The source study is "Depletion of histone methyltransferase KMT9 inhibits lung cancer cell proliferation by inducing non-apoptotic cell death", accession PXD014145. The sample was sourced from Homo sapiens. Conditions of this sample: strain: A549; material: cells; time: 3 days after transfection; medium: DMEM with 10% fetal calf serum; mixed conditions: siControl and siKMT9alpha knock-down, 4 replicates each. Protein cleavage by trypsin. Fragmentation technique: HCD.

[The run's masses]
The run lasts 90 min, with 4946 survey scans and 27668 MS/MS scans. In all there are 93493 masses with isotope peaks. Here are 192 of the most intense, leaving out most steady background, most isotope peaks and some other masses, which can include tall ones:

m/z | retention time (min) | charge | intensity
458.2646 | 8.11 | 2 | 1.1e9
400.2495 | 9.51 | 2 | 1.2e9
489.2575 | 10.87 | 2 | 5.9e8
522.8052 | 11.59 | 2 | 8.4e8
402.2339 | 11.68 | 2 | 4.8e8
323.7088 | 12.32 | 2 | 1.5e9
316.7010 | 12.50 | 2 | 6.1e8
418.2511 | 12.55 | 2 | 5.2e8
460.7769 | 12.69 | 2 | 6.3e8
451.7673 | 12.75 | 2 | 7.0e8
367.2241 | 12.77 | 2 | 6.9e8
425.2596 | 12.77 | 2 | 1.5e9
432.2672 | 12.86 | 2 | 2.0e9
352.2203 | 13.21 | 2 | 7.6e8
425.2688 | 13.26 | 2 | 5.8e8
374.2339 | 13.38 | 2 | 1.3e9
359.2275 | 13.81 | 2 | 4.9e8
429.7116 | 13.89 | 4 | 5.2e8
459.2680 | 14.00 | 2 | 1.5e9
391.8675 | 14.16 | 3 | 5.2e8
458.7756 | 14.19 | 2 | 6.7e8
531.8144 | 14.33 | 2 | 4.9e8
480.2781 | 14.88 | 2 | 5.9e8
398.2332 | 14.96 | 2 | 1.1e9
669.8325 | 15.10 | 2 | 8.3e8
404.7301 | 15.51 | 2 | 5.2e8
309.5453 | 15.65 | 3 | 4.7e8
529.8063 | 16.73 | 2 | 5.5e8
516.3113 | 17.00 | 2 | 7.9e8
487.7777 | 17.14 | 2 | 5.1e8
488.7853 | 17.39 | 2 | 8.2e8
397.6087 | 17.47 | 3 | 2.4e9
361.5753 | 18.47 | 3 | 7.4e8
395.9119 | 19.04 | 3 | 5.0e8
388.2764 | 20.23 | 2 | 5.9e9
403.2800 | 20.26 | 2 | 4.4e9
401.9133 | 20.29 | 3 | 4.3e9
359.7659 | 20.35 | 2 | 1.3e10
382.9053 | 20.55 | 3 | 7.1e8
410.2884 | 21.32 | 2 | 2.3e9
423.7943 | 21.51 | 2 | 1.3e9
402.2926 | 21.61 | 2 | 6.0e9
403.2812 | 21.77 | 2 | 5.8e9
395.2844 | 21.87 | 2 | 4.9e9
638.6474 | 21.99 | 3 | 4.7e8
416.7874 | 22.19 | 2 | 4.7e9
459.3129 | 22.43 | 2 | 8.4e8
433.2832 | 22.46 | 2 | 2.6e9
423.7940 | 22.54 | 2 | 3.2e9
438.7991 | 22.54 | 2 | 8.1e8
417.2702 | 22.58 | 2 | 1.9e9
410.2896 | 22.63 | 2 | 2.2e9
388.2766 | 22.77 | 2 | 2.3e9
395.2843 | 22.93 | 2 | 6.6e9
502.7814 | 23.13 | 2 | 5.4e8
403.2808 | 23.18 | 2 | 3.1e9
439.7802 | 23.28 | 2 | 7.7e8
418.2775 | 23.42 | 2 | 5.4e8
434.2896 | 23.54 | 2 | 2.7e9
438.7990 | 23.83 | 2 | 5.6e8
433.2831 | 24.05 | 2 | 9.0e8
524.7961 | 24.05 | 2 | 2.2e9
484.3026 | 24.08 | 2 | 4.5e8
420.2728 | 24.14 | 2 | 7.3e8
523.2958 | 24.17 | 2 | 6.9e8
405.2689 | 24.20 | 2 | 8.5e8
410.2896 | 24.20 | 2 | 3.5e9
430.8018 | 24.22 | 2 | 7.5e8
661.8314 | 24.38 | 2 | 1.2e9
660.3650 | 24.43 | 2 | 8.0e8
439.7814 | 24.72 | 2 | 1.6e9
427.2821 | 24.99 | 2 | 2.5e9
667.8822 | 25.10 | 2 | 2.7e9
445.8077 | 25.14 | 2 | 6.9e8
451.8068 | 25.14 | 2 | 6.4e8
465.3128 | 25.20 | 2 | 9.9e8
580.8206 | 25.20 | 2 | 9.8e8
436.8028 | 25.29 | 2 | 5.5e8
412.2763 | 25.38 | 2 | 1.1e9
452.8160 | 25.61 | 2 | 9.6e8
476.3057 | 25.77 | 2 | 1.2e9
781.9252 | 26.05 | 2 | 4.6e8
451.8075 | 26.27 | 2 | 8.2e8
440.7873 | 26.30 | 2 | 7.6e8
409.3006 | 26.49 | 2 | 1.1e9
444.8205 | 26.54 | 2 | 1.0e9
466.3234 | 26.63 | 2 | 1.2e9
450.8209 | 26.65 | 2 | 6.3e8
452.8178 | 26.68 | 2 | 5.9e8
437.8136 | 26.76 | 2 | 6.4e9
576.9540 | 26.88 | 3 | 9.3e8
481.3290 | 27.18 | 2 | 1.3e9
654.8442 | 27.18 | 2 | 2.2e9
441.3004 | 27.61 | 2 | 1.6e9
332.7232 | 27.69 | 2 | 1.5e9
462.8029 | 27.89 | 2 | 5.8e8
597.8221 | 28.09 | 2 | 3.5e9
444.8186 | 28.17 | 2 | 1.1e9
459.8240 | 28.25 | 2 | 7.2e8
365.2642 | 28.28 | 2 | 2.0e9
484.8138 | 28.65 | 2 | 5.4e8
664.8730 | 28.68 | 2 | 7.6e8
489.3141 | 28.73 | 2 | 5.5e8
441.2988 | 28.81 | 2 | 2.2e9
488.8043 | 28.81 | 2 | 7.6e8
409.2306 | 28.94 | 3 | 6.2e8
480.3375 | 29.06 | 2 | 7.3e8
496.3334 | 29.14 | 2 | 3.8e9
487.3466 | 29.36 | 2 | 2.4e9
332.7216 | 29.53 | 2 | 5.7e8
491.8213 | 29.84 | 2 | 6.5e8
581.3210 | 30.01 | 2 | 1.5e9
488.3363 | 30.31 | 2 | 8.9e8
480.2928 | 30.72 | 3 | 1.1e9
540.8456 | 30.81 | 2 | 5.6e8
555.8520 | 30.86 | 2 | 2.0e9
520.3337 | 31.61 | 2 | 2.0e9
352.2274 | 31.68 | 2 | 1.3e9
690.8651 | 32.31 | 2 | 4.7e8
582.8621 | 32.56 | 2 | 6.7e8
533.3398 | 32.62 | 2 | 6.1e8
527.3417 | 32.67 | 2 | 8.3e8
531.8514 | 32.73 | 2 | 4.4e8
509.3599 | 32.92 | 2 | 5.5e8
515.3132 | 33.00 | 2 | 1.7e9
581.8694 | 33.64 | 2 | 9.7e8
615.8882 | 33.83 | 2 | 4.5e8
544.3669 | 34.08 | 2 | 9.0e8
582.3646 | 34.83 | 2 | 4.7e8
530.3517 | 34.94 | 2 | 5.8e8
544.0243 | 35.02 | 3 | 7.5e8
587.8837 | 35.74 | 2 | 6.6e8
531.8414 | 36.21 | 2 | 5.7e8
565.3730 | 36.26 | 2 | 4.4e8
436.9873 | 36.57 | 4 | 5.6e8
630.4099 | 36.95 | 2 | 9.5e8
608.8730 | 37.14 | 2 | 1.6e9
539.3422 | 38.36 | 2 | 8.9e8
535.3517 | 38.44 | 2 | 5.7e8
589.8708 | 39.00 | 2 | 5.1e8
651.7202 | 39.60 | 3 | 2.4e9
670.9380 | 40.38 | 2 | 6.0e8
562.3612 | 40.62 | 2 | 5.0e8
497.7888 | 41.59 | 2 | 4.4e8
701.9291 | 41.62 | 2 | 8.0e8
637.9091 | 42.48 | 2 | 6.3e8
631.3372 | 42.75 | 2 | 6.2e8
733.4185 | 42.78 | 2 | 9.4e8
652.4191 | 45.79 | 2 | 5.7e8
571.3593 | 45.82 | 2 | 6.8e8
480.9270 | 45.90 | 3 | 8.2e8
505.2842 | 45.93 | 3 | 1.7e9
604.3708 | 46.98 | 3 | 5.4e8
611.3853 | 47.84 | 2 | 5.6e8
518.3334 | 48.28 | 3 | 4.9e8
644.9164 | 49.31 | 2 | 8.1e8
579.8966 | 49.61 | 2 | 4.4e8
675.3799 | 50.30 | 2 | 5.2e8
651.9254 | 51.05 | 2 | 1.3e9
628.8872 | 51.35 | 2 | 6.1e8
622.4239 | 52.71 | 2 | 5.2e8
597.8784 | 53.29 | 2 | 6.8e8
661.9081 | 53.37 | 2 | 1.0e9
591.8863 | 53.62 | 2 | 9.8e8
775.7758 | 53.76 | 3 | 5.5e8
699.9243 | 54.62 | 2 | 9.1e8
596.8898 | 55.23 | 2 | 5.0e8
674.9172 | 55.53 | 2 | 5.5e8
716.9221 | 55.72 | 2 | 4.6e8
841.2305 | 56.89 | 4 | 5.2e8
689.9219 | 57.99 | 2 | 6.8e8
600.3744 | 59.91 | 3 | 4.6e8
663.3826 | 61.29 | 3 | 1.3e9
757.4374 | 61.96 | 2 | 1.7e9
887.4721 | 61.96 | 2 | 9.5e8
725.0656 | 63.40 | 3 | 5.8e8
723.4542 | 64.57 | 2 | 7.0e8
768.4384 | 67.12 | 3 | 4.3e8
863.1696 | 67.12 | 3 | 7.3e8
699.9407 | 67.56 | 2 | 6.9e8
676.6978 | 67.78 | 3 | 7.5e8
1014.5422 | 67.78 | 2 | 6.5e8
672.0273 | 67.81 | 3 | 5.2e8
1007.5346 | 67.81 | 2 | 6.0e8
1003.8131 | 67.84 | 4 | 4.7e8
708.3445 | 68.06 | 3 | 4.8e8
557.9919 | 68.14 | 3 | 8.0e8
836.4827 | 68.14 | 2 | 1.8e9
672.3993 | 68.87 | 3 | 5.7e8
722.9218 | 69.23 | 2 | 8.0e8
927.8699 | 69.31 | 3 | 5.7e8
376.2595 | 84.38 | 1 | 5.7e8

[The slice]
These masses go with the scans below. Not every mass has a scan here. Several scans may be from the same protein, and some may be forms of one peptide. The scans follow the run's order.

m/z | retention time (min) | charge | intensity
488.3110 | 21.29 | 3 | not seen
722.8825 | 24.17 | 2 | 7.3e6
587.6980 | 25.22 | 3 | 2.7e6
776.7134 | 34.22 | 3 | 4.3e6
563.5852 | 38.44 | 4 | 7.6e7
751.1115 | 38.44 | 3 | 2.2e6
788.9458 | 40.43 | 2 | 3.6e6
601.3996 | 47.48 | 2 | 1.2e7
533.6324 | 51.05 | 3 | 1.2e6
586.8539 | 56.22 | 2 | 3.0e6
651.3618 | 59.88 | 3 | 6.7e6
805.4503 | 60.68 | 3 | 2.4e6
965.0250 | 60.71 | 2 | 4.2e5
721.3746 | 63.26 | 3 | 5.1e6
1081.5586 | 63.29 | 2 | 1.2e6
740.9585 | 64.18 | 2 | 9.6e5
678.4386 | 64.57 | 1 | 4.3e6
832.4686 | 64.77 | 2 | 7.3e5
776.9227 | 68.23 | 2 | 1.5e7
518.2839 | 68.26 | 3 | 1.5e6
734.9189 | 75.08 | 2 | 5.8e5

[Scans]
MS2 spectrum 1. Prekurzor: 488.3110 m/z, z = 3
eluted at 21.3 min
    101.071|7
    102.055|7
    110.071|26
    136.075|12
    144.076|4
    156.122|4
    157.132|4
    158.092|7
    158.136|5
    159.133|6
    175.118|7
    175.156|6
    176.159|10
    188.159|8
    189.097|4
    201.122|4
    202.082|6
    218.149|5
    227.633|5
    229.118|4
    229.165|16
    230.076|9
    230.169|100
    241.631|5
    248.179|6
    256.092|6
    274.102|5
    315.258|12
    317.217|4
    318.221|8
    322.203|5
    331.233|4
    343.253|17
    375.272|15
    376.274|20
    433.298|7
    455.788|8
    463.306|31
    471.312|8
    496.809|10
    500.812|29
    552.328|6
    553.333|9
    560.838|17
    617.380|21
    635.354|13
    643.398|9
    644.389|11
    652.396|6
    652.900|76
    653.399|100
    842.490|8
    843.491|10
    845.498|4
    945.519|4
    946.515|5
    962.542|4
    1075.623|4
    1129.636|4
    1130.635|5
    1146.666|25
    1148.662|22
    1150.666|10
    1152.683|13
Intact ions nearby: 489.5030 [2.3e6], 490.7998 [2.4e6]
Leading candidate: (+229.16)-IQK(+229.16)GDSK(+229.16) 99%
Source protein: KH domain-containing, RNA-binding, signal transduction-associated protein 1 (KHDRBS1, Q07666)
Ions assigned:
* 376.274 = y1
* 463.306 = y2
* 635.354 = y4
* 496.809 = y5++
* 560.838 = y6++
* 343.253 = b1
* 471.312 = b2
* 500.812 = b5++
* 552.328 = y6-NH3++
* 315.258 = a1
* 101.071 = immonium Q
* 230.169 = intact tag

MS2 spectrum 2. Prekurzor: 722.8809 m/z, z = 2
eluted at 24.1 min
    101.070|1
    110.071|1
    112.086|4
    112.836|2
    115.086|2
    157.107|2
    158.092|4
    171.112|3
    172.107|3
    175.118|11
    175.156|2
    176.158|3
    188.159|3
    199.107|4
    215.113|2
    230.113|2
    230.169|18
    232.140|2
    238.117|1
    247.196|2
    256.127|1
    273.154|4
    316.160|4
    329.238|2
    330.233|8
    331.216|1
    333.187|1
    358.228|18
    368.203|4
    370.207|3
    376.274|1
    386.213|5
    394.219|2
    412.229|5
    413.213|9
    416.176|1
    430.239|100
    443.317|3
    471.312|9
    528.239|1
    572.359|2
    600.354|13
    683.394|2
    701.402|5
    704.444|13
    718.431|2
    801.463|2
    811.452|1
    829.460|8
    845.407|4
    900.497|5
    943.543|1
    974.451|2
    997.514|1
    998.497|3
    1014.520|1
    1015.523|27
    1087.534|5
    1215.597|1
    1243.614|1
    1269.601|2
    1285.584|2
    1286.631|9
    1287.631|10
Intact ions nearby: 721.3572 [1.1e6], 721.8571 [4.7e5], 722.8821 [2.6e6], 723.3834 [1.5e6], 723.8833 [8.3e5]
Leading candidate: (+229.16)-QLETQADPTGR 99%
Source protein: Myeloid differentiation primary response protein MyD88 (MYD88, Q99836)
Ions assigned:
* 175.118 = y1
* 232.140 = y2
* 333.187 = y3
* 430.239 = y4
* 845.407 = y8
* 974.451 = y9
* 1087.534 = y10
* 358.228 = b1
* 471.312 = b2
* 600.354 = b3
* 701.402 = b4
* 829.460 = b5
* 900.497 = b6
* 1015.523 = b7
* 157.107 = y1-H2O
* 158.092 = y1-NH3
* 215.113 = y2-NH3
* 316.160 = y3-NH3
* 412.229 = y4-H2O
* 413.213 = y4-NH3
* 528.239 = y5-NH3
* 683.394 = b4-H2O
* 811.452 = b5-H2O
* 997.514 = b7-H2O
* 998.497 = b7-NH3
* 330.233 = a1
* 443.317 = a2
* 572.359 = a3
* 801.463 = a5
* 171.112 = int(PT-CO)
* 199.107 = int(PT)
* 230.113 = int(TQ)
* 238.117 = int(PTG-H2O)
* 256.127 = int(PTG)
* 416.176 = int(TQAD)
* 101.070 = immonium Q
* 112.086 = immonium R-NH3
* 230.169 = intact tag

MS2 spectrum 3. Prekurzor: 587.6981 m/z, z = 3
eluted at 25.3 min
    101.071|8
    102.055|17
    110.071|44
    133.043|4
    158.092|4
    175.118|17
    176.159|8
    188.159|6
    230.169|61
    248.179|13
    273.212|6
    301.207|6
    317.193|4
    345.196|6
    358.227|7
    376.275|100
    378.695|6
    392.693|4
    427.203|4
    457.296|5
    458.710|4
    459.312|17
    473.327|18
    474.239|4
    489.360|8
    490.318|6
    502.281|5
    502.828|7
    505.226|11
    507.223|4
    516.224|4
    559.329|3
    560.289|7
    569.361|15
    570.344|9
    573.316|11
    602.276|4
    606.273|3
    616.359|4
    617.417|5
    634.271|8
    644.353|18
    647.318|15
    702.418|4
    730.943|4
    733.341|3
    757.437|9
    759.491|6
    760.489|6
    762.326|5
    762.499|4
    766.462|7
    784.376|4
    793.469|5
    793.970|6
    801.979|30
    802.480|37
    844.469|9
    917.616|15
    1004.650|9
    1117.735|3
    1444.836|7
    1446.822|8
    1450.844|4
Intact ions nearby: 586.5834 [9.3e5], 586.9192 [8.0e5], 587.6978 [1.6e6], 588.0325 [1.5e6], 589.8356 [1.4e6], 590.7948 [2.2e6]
Leading candidate: (+229.16)-AGGSAALSPSK(+229.16)K(+229.16) 99%
Source protein: Histone H1.10 (H1-10, Q92522)
Ions assigned:
* 376.275 = y1
* 917.616 = y4
* 459.312 = y4++
* 1004.650 = y5
* 502.828 = y5++
* 1117.735 = y6
* 730.943 = y11++
* 301.207 = b1
* 358.227 = b2
* 502.281 = b4
* 573.316 = b5
* 644.353 = b6
* 757.437 = b7
* 844.469 = b8
* 273.212 = a1
* 616.359 = a6
* 230.169 = intact tag

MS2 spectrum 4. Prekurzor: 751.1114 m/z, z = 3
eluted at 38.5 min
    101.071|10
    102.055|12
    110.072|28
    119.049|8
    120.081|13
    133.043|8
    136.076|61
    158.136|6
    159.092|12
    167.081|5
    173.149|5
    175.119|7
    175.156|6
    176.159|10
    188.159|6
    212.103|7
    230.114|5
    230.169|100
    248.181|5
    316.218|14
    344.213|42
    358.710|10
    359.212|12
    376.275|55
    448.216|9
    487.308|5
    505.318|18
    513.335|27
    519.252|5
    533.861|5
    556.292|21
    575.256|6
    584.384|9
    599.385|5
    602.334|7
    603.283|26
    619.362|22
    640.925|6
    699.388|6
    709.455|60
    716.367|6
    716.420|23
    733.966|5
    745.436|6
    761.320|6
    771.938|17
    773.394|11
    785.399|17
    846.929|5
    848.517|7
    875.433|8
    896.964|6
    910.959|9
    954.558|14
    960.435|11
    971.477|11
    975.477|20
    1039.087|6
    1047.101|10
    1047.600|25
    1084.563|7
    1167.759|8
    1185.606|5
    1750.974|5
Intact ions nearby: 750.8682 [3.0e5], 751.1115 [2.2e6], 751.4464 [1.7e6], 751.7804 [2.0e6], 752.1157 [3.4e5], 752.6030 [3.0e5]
Leading candidate: (+229.16)-NPDTQWITK(+229.16)PVHK(+229.16) 99%
Source protein: Large ribosomal subunit protein eL15 (RPL15, P61313)
Ions assigned:
* 376.275 = y1
* 513.335 = y2
* 709.455 = y4
* 533.861 = y5++
* 1167.759 = y6
* 584.384 = y6++
* 640.925 = y7++
* 733.966 = y8++
* 848.517 = y10++
* 954.558 = y12++
* 344.213 = b1
* 556.292 = b3
* 785.399 = b5
* 971.477 = b6
* 1084.563 = b7
* 1185.606 = b8
* 771.938 = b9++
* 316.218 = a1
* 745.436 = prec-NH3+++
* 212.103 = int(TQ-H2O)
* 230.114 = int(TQ)
* 101.071 = immonium Q
* 110.072 = immonium H
* 159.092 = immonium W
* 230.169 = intact tag

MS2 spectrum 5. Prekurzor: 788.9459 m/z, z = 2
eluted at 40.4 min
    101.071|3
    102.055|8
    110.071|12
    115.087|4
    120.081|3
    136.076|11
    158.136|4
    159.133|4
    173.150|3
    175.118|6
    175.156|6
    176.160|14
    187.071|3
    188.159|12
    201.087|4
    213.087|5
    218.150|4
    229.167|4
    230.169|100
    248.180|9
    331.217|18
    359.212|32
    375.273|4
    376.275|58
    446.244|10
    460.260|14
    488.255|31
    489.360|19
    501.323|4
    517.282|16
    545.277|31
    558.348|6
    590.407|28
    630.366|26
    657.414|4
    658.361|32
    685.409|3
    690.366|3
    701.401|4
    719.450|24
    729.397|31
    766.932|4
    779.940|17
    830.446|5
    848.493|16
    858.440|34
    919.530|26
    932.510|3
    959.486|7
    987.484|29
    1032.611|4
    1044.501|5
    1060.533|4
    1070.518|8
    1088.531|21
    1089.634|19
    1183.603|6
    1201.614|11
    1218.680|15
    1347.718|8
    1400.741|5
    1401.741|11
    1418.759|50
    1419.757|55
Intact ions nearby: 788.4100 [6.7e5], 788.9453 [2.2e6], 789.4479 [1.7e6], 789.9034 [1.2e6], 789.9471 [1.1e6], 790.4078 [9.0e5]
Leading candidate: (+229.16)-EEGLAEETLK(+229.16) 99%
Source protein: WASH complex subunit 4 (WASHC4, Q2M389)
Ions assigned:
* 376.275 = y1
* 489.360 = y2
* 590.407 = y3
* 719.450 = y4
* 848.493 = y5
* 919.530 = y6
* 1032.611 = y7
* 1089.634 = y8
* 1218.680 = y9
* 359.212 = b1
* 488.255 = b2
* 545.277 = b3
* 658.361 = b4
* 729.397 = b5
* 858.440 = b6
* 987.484 = b7
* 1088.531 = b8
* 1201.614 = b9
* 1070.518 = b8-H2O
* 1183.603 = b9-H2O
* 331.217 = a1
* 517.282 = a3
* 630.366 = a4
* 701.401 = a5
* 830.446 = a6
* 959.486 = a7
* 1060.533 = a8
* 779.940 = prec-H2O++
* 187.071 = int(EG)
* 201.087 = int(AE)
* 102.055 = immonium E
* 230.169 = intact tag

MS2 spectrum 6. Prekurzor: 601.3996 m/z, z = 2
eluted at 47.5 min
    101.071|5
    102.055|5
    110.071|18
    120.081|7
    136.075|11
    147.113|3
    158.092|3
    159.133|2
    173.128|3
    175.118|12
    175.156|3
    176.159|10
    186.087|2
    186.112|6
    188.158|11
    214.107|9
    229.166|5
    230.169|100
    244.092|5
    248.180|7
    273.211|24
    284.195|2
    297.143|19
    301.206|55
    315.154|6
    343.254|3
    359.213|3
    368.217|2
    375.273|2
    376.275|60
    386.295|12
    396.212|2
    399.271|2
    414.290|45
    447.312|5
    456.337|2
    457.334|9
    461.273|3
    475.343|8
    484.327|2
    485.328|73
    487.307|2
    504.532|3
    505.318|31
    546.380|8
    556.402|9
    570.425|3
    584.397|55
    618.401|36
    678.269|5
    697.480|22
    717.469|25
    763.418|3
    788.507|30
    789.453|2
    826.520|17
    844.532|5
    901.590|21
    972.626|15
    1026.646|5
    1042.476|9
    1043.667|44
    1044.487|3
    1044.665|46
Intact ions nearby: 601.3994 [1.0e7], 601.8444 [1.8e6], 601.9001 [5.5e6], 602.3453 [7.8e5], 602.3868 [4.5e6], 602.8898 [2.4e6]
Leading candidate: (+229.16)-ALAVLEK(+229.16) 99%
Source protein: Rho GTPase-activating protein 17 (ARHGAP17, Q68EM7)
Ions assigned:
* 376.275 = y1
* 505.318 = y2
* 618.401 = y3
* 717.469 = y4
* 788.507 = y5
* 901.590 = y6
* 301.206 = b1
* 414.290 = b2
* 485.328 = b3
* 584.397 = b4
* 697.480 = b5
* 826.520 = b6
* 487.307 = y2-H2O
* 273.211 = a1
* 386.295 = a2
* 457.334 = a3
* 556.402 = a4
* 284.195 = int(LAV)
* 102.055 = immonium E
* 230.169 = intact tag

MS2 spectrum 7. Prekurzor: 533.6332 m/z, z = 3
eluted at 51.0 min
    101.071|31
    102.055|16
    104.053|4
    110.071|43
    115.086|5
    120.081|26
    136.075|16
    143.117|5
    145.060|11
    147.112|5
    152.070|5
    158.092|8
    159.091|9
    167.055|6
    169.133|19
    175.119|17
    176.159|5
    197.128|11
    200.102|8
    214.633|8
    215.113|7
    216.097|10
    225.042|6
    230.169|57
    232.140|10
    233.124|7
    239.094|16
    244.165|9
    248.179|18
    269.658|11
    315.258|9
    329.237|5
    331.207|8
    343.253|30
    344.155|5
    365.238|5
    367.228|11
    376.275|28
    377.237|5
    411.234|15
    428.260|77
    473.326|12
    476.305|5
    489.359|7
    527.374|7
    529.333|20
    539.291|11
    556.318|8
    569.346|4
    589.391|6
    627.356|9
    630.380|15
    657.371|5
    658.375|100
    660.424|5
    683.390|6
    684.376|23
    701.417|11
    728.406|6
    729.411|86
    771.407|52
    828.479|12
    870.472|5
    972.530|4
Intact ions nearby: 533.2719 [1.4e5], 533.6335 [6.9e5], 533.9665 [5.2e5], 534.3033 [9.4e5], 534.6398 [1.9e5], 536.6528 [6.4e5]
Leading candidate: (+229.16)-LWEAVSGAQPVGR 99%
Source protein: Zinc finger protein 346 (ZNF346, Q9UL40)
Ions assigned:
* 175.119 = y1
* 232.140 = y2
* 331.207 = y3
* 428.260 = y4
* 214.633 = y4++
* 556.318 = y5
* 627.356 = y6
* 684.376 = y7
* 771.407 = y8
* 870.472 = y9
* 343.253 = b1
* 529.333 = b2
* 658.375 = b3
* 729.411 = b4
* 828.479 = b5
* 972.530 = b7
* 158.092 = y1-NH3
* 215.113 = y2-NH3
* 411.234 = y4-NH3
* 539.291 = y5-NH3
* 315.258 = a1
* 630.380 = a3
* 701.417 = a4
* 145.060 = int(SG)
* 169.133 = int(PV-CO)
* 197.128 = int(PV)
* 200.102 = int(AQ)
* 216.097 = int(SGA)
* 344.155 = int(SGAQ)
* 101.071 = immonium Q
* 102.055 = immonium E
* 159.091 = immonium W
* 230.169 = intact tag

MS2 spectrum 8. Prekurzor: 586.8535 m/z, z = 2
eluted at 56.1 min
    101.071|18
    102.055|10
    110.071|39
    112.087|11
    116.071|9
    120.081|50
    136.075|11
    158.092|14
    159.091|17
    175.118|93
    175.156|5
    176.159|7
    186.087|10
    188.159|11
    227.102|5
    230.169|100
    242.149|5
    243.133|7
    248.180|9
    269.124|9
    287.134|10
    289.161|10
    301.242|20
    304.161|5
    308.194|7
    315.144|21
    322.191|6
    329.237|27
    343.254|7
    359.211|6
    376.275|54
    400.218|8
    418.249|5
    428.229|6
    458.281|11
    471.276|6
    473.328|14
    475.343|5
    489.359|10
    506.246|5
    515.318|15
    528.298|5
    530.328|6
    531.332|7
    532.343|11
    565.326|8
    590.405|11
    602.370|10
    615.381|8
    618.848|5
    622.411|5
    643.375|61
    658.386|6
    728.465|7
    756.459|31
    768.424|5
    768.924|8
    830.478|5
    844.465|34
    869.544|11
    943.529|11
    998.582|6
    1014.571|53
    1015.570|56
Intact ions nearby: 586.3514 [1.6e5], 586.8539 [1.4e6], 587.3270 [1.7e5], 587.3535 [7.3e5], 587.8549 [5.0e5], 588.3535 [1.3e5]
Leading candidate: (+229.16)-VWQILER 99%
Source protein: Phosphorylase b kinase regulatory subunit beta (PHKB, Q93100)
Ions assigned:
* 175.118 = y1
* 304.161 = y2
* 530.328 = y4
* 658.386 = y5
* 844.465 = y6
* 329.237 = b1
* 515.318 = b2
* 643.375 = b3
* 756.459 = b4
* 869.544 = b5
* 998.582 = b6
* 158.092 = y1-NH3
* 287.134 = y2-NH3
* 400.218 = y3-NH3
* 301.242 = a1
* 615.381 = a3
* 728.465 = a4
* 428.229 = int(WQI)
* 101.071 = immonium Q
* 102.055 = immonium E
* 112.087 = immonium R-NH3
* 159.091 = immonium W
* 230.169 = intact tag

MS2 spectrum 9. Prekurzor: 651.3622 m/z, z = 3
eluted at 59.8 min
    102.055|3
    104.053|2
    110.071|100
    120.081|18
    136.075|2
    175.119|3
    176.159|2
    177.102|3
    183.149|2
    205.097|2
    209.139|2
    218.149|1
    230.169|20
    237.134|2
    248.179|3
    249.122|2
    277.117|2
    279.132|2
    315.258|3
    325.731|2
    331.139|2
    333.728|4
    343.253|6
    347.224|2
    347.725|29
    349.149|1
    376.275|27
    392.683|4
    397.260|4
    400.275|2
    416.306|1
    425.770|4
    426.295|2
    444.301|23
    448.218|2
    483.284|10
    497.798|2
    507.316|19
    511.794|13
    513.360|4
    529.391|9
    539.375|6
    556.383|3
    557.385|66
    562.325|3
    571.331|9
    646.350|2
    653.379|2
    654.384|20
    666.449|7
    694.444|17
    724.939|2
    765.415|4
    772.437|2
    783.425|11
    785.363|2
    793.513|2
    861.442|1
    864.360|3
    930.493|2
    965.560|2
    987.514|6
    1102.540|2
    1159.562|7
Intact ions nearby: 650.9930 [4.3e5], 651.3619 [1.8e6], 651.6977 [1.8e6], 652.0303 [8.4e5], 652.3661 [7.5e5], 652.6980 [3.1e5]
Leading candidate: (+229.16)-LTLHVGDGFEFMK(+229.16) 99%
Source protein: Spermidine synthase (SRM, P19623)
Ions assigned:
* 376.275 = y1
* 507.316 = y2
* 654.384 = y3
* 783.425 = y4
* 930.493 = y5
* 987.514 = y6
* 1102.540 = y7
* 1159.562 = y8
* 343.253 = b1
* 444.301 = b2
* 557.385 = b3
* 694.444 = b4
* 347.725 = b4++
* 793.513 = b5
* 397.260 = b5++
* 425.770 = b6++
* 965.560 = b7
* 483.284 = b7++
* 511.794 = b8++
* 765.415 = y4-H2O
* 426.295 = b2-H2O
* 539.375 = b3-H2O
* 315.258 = a1
* 416.306 = a2
* 529.391 = a3
* 666.449 = a4
* 177.102 = int(GF-CO)
* 205.097 = int(GF)
* 209.139 = int(HV-CO)
* 237.134 = int(HV)
* 249.122 = int(FE-CO)
* 277.117 = int(FE)
* 102.055 = immonium E
* 104.053 = immonium M
* 110.071 = immonium H
* 120.081 = immonium F
* 230.169 = intact tag

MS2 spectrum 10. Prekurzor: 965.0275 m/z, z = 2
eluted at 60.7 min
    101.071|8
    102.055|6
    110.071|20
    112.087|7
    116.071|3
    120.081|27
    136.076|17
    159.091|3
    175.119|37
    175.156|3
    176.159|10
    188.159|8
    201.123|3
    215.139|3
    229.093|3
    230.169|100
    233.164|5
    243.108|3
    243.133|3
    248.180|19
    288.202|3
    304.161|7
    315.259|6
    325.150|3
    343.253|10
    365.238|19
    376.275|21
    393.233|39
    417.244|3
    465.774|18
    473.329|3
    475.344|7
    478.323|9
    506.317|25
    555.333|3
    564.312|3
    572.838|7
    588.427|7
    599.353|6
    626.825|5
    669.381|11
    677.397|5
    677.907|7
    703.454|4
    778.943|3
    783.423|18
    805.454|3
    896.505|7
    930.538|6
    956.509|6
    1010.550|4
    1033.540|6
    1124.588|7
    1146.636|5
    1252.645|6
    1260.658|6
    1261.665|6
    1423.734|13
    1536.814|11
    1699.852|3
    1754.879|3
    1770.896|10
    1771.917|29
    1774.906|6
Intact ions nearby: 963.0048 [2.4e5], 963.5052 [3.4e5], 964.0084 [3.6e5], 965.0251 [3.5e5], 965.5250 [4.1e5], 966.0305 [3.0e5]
Leading candidate: (+229.16)-YLYNLNNQIFIER 99%
Source protein: WASH complex subunit 4 (WASHC4, Q2M389)
Ions assigned:
* 175.119 = y1
* 304.161 = y2
* 417.244 = y3
* 564.312 = y4
* 677.397 = y5
* 805.454 = y6
* 1033.540 = y8
* 1260.658 = y10
* 1423.734 = y11
* 1536.814 = y12
* 393.233 = b1
* 506.317 = b2
* 669.381 = b3
* 783.423 = b4
* 896.505 = b5
* 1010.550 = b6
* 1124.588 = b7
* 1252.645 = b8
* 365.238 = a1
* 478.323 = a2
* 956.509 = prec-NH3++
* 215.139 = int(IE-CO)
* 229.093 = int(NN)
* 243.108 = int(NQ)
* 243.133 = int(IE)
* 101.071 = immonium Q
* 102.055 = immonium E
* 112.087 = immonium R-NH3
* 120.081 = immonium F
* 136.076 = immonium Y
* 230.169 = intact tag
* 1261.665 = y10 isotope

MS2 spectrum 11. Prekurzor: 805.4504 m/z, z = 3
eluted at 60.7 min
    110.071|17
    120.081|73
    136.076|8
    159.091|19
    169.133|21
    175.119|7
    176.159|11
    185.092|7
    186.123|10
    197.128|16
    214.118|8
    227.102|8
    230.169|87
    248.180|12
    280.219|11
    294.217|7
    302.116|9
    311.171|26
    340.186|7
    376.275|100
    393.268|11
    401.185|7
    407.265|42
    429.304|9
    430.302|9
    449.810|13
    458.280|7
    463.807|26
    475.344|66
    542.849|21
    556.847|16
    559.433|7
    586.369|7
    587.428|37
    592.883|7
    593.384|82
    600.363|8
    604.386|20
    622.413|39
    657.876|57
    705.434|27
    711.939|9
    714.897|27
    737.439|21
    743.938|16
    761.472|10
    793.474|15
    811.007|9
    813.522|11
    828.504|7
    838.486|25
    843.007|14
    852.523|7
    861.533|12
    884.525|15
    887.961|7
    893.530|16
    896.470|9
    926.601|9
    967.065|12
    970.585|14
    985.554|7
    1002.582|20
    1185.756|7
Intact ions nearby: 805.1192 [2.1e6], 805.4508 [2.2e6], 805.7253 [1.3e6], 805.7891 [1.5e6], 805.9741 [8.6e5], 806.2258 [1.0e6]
Leading candidate: (+229.16)-K(+229.16)PELWSDNFTDFVK(+229.16) via the M+1 peak 90%
Ions assigned:
* 376.275 = y1
* 475.344 = y2
* 622.413 = y3
* 737.439 = y4
* 838.486 = y5
* 985.554 = y6
* 587.428 = b1
* 294.217 = b1++
* 813.522 = b3
* 407.265 = b3++
* 926.601 = b4
* 463.807 = b4++
* 556.847 = b5++
* 600.363 = b6++
* 657.876 = b7++
* 714.897 = b8++
* 896.470 = b11++
* 887.961 = b11-NH3++
* 559.433 = a1
* 227.102 = int(PE)
* 340.186 = int(PEL)
* 120.081 = immonium F
* 159.091 = immonium W
* 230.169 = intact tag
Looks chimeric with: (+229.16)-VETGVLK(+229.16)PGM(+15.99)VVTFAPVNVTTEVK(+229.16) (4+, m/z 805.47): b2 458.280, y3 604.386, y4 705.434, b6 828.504, b7 1185.756

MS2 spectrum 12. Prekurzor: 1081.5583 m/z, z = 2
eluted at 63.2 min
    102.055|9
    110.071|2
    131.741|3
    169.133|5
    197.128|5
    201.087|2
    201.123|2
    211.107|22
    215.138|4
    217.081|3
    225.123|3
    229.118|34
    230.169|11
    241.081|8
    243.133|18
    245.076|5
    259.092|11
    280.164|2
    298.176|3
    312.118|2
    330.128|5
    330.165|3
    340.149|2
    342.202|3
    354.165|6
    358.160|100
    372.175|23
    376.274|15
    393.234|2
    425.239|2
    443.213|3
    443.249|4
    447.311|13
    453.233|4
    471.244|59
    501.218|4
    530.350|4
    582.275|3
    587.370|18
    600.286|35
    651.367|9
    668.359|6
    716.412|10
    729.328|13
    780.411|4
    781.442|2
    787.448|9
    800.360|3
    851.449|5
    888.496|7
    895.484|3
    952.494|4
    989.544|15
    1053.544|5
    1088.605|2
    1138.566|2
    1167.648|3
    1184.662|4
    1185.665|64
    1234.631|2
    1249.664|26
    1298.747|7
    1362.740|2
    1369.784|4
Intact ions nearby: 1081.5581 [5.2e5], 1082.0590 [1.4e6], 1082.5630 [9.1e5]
Leading candidate: (+42.01)-SVELEEALPVTTAEGM(+15.99)AK(+229.16) 99%
Source protein: Histone H1.10 (H1-10, Q92522)
Ions assigned:
* 376.274 = y1
* 447.311 = y2
* 651.367 = y4
* 780.411 = y5
* 851.449 = y6
* 952.494 = y7
* 1053.544 = y8
* 1249.664 = y10
* 1362.740 = y11
* 229.118 = b2
* 358.160 = b3
* 471.244 = b4
* 600.286 = b5
* 729.328 = b6
* 800.360 = b7
* 530.350 = y3-CH4SO
* 587.370 = y4-CH4SO
* 716.412 = y5-CH4SO
* 787.448 = y6-CH4SO
* 888.496 = y7-CH4SO
* 989.544 = y8-CH4SO
* 1088.605 = y9-CH4SO
* 1185.665 = y10-CH4SO
* 1298.747 = y11-CH4SO
* 1369.784 = y12-CH4SO
* 211.107 = b2-H2O
* 340.149 = b3-H2O
* 453.233 = b4-H2O
* 582.275 = b5-H2O
* 102.055 = a1
* 201.123 = a2
* 330.165 = a3
* 443.249 = a4
* 169.133 = int(PV-CO)
* 197.128 = int(PV)
* 201.087 = int(EA)
* 215.138 = int(EL-CO)
* 225.123 = int(EL-H2O)
* 241.081 = int(EE-H2O)
* 243.133 = int(EL)
* 259.092 = int(EE)
* 280.164 = int(PVT-H2O)
* 298.176 = int(PVT)
* 312.118 = int(EEA-H2O)
* 330.128 = int(EEA)
* 342.202 = int(VEL)
* 354.165 = int(ELE-H2O)
* 372.175 = int(ELE)
* 443.213 = int(LEEA)
* 501.218 = int(ELEE)
* 230.169 = intact tag

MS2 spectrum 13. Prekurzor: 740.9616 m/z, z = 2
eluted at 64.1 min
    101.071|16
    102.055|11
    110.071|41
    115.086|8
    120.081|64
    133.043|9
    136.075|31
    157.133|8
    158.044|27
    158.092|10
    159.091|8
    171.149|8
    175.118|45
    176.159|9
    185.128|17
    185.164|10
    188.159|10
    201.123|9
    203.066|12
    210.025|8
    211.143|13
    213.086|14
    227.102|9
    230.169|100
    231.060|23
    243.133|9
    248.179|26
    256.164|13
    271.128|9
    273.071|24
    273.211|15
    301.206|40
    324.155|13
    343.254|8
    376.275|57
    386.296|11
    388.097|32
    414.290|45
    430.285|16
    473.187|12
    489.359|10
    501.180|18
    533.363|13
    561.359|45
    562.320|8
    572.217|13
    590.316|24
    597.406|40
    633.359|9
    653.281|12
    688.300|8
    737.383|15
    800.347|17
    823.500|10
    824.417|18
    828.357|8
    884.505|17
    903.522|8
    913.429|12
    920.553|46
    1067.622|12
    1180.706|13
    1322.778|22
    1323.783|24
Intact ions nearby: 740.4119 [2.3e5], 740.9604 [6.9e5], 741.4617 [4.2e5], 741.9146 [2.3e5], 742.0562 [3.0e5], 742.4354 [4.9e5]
Leading candidate: (+229.16)-ALFPPEPLVLR 99%
Source protein: Patatin-like phospholipase domain-containing protein 2 (PNPLA2, Q96AD5)
Ions assigned:
* 175.118 = y1
* 597.406 = y5
* 823.500 = y7
* 920.553 = y8
* 1067.622 = y9
* 1180.706 = y10
* 301.206 = b1
* 414.290 = b2
* 561.359 = b3
* 884.505 = b6
* 158.092 = y1-NH3
* 903.522 = y8-NH3
* 273.211 = a1
* 386.296 = a2
* 533.363 = a3
* 324.155 = int(PPE)
* 633.359 = int(PPEPLV)
* 102.055 = immonium E
* 120.081 = immonium F
* 230.169 = intact tag

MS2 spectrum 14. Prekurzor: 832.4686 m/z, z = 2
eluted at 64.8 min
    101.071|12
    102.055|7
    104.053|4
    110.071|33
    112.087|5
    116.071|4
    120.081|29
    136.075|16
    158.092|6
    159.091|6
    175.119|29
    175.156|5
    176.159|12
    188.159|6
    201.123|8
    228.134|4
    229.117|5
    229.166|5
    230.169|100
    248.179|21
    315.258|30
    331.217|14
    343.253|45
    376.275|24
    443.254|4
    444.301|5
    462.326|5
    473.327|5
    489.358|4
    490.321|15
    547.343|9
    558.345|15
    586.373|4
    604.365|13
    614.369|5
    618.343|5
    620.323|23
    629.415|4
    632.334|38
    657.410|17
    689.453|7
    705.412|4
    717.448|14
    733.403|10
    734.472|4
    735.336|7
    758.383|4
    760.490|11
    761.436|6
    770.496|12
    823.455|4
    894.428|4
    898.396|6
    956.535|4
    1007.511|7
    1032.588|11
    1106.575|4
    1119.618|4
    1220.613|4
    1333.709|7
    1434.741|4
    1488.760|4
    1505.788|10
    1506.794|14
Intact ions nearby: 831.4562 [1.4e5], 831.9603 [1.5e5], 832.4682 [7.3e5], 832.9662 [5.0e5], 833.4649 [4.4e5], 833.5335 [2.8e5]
Leading candidate: (+229.16)-TLNVLFDSLQER 99%
Source protein: Kinesin-like protein KIF20B (KIF20B, Q96Q89)
Ions assigned:
* 175.119 = y1
* 632.334 = y5
* 894.428 = y7
* 1007.511 = y8
* 1106.575 = y9
* 1220.613 = y10
* 1333.709 = y11
* 331.217 = b1
* 444.301 = b2
* 558.345 = b3
* 657.410 = b4
* 770.496 = b5
* 1032.588 = b7
* 1119.618 = b8
* 158.092 = y1-NH3
* 629.415 = a4
* 823.455 = prec-H2O++
* 101.071 = immonium Q
* 102.055 = immonium E
* 112.087 = immonium R-NH3
* 120.081 = immonium F
* 230.169 = intact tag

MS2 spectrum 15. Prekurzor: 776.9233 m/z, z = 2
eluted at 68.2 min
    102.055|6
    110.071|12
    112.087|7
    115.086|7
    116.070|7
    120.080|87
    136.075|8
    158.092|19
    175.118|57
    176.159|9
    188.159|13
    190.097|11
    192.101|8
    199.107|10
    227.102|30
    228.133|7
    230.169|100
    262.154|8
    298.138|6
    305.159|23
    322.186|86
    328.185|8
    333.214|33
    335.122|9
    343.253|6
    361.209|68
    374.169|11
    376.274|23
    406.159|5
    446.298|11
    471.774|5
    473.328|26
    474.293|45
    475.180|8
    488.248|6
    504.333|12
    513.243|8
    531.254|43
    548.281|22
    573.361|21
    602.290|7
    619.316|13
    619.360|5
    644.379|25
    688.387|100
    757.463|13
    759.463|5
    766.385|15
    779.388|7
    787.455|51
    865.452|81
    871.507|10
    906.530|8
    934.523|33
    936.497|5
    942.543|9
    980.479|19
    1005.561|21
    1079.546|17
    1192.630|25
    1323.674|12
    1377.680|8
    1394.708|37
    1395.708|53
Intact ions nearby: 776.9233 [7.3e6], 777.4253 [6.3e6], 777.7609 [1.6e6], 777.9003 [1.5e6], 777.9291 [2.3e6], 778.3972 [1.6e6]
Leading candidate: (+229.16)-MLVDVFAPEFR 99%
Source protein: WASH complex subunit 4 (WASHC4, Q2M389)
Ions assigned:
* 175.118 = y1
* 322.186 = y2
* 548.281 = y4
* 619.316 = y5
* 766.385 = y6
* 865.452 = y7
* 980.479 = y8
* 1079.546 = y9
* 1192.630 = y10
* 361.209 = b1
* 474.293 = b2
* 573.361 = b3
* 688.387 = b4
* 787.455 = b5
* 934.523 = b6
* 1005.561 = b7
* 158.092 = y1-NH3
* 305.159 = y2-NH3
* 531.254 = y4-NH3
* 602.290 = y5-NH3
* 333.214 = a1
* 446.298 = a2
* 759.463 = a5
* 906.530 = a6
* 199.107 = int(PE-CO)
* 227.102 = int(PE)
* 298.138 = int(APE)
* 328.185 = int(LVD)
* 374.169 = int(PEF)
* 102.055 = immonium E
* 112.087 = immonium R-NH3
* 120.080 = immonium F
* 230.169 = intact tag

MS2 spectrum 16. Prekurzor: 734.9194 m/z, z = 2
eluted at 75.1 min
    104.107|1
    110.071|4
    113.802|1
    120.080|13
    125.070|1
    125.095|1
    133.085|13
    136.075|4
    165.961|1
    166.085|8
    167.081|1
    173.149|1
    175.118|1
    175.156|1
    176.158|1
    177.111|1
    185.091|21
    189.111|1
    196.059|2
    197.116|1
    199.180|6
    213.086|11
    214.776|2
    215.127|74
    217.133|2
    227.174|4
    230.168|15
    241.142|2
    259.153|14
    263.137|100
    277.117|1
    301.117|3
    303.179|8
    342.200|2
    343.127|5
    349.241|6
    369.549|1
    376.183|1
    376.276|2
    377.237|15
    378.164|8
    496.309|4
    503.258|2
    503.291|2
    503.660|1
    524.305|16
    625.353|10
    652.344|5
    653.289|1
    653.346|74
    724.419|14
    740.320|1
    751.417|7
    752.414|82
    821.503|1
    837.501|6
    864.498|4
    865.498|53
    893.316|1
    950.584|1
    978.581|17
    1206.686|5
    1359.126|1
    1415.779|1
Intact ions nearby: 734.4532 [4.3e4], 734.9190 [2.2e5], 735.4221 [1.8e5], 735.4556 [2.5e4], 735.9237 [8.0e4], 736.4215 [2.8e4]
Leading candidate: (+229.16)-FFEVILIDPF 99%
Source protein: Large ribosomal subunit protein eL15 (RPL15, P61313)
Ions assigned:
* 166.085 = y1
* 263.137 = y2
* 378.164 = y3
* 377.237 = b1
* 524.305 = b2
* 653.346 = b3
* 752.414 = b4
* 865.498 = b5
* 978.581 = b6
* 1206.686 = b8
* 349.241 = a1
* 496.309 = a2
* 625.353 = a3
* 724.419 = a4
* 837.501 = a5
* 950.584 = a6
* 185.091 = int(DP-CO)
* 199.180 = int(IL-CO)
* 213.086 = int(DP)
* 227.174 = int(IL)
* 277.117 = int(FE)
* 342.200 = int(EVI)
* 376.183 = int(FEV)
* 120.080 = immonium F
* 230.168 = intact tag

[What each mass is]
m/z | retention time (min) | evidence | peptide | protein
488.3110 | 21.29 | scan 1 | (+229.16)-IQK(+229.16)GDSK(+229.16) | KHDRBS1
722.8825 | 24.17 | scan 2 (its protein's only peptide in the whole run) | (+229.16)-QLETQADPTGR | MYD88 (rests on one peptide)
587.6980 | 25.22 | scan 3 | (+229.16)-AGGSAALSPSK(+229.16)K(+229.16) | H1-10
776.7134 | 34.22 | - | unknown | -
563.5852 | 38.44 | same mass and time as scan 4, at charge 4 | (+229.16)-NPDTQWITK(+229.16)PVHK(+229.16) | RPL15
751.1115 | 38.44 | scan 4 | (+229.16)-NPDTQWITK(+229.16)PVHK(+229.16) | RPL15
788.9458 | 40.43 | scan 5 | (+229.16)-EEGLAEETLK(+229.16) | WASHC4
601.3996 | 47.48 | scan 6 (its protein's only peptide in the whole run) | (+229.16)-ALAVLEK(+229.16) | ARHGAP17 (rests on one peptide)
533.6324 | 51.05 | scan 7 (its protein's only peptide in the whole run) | (+229.16)-LWEAVSGAQPVGR | ZNF346 (rests on one peptide)
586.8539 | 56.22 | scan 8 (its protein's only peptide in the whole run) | (+229.16)-VWQILER | PHKB (rests on one peptide)
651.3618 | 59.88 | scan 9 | (+229.16)-LTLHVGDGFEFMK(+229.16) | SRM
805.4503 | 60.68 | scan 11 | (+229.16)-K(+229.16)PELWSDNFTDFVK(+229.16) via the M+1 peak | -
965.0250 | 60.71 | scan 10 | (+229.16)-YLYNLNNQIFIER | WASHC4
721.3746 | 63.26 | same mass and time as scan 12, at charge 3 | (+42.01)-SVELEEALPVTTAEGM(+15.99)AK(+229.16) | H1-10
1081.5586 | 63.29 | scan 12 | (+42.01)-SVELEEALPVTTAEGM(+15.99)AK(+229.16) | H1-10
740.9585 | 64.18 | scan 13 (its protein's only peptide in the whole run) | (+229.16)-ALFPPEPLVLR | PNPLA2 (rests on one peptide)
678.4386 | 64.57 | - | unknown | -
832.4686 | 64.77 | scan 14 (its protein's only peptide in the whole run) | (+229.16)-TLNVLFDSLQER | KIF20B (rests on one peptide)
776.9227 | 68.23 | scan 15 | (+229.16)-MLVDVFAPEFR | WASHC4
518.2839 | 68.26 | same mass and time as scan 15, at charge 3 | (+229.16)-MLVDVFAPEFR | WASHC4
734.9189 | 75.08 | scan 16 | (+229.16)-FFEVILIDPF | RPL15

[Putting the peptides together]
- Scans 3 and 12: 2 peptides of Histone H1.10 (H1-10, Q92522). These scans cover residues 2-19 and 24-35 of its 213 residues.
- Scans 4 and 16: 2 peptides of Large ribosomal subunit protein eL15 (RPL15, P61313). These scans cover residues 129-138 and 145-157 of its 204 residues.
- Scans 5, 10 and 15: 3 peptides of WASH complex subunit 4 (WASHC4, Q2M389). These scans cover residues 796-808, 959-968 and 993-1003 of its 1173 residues.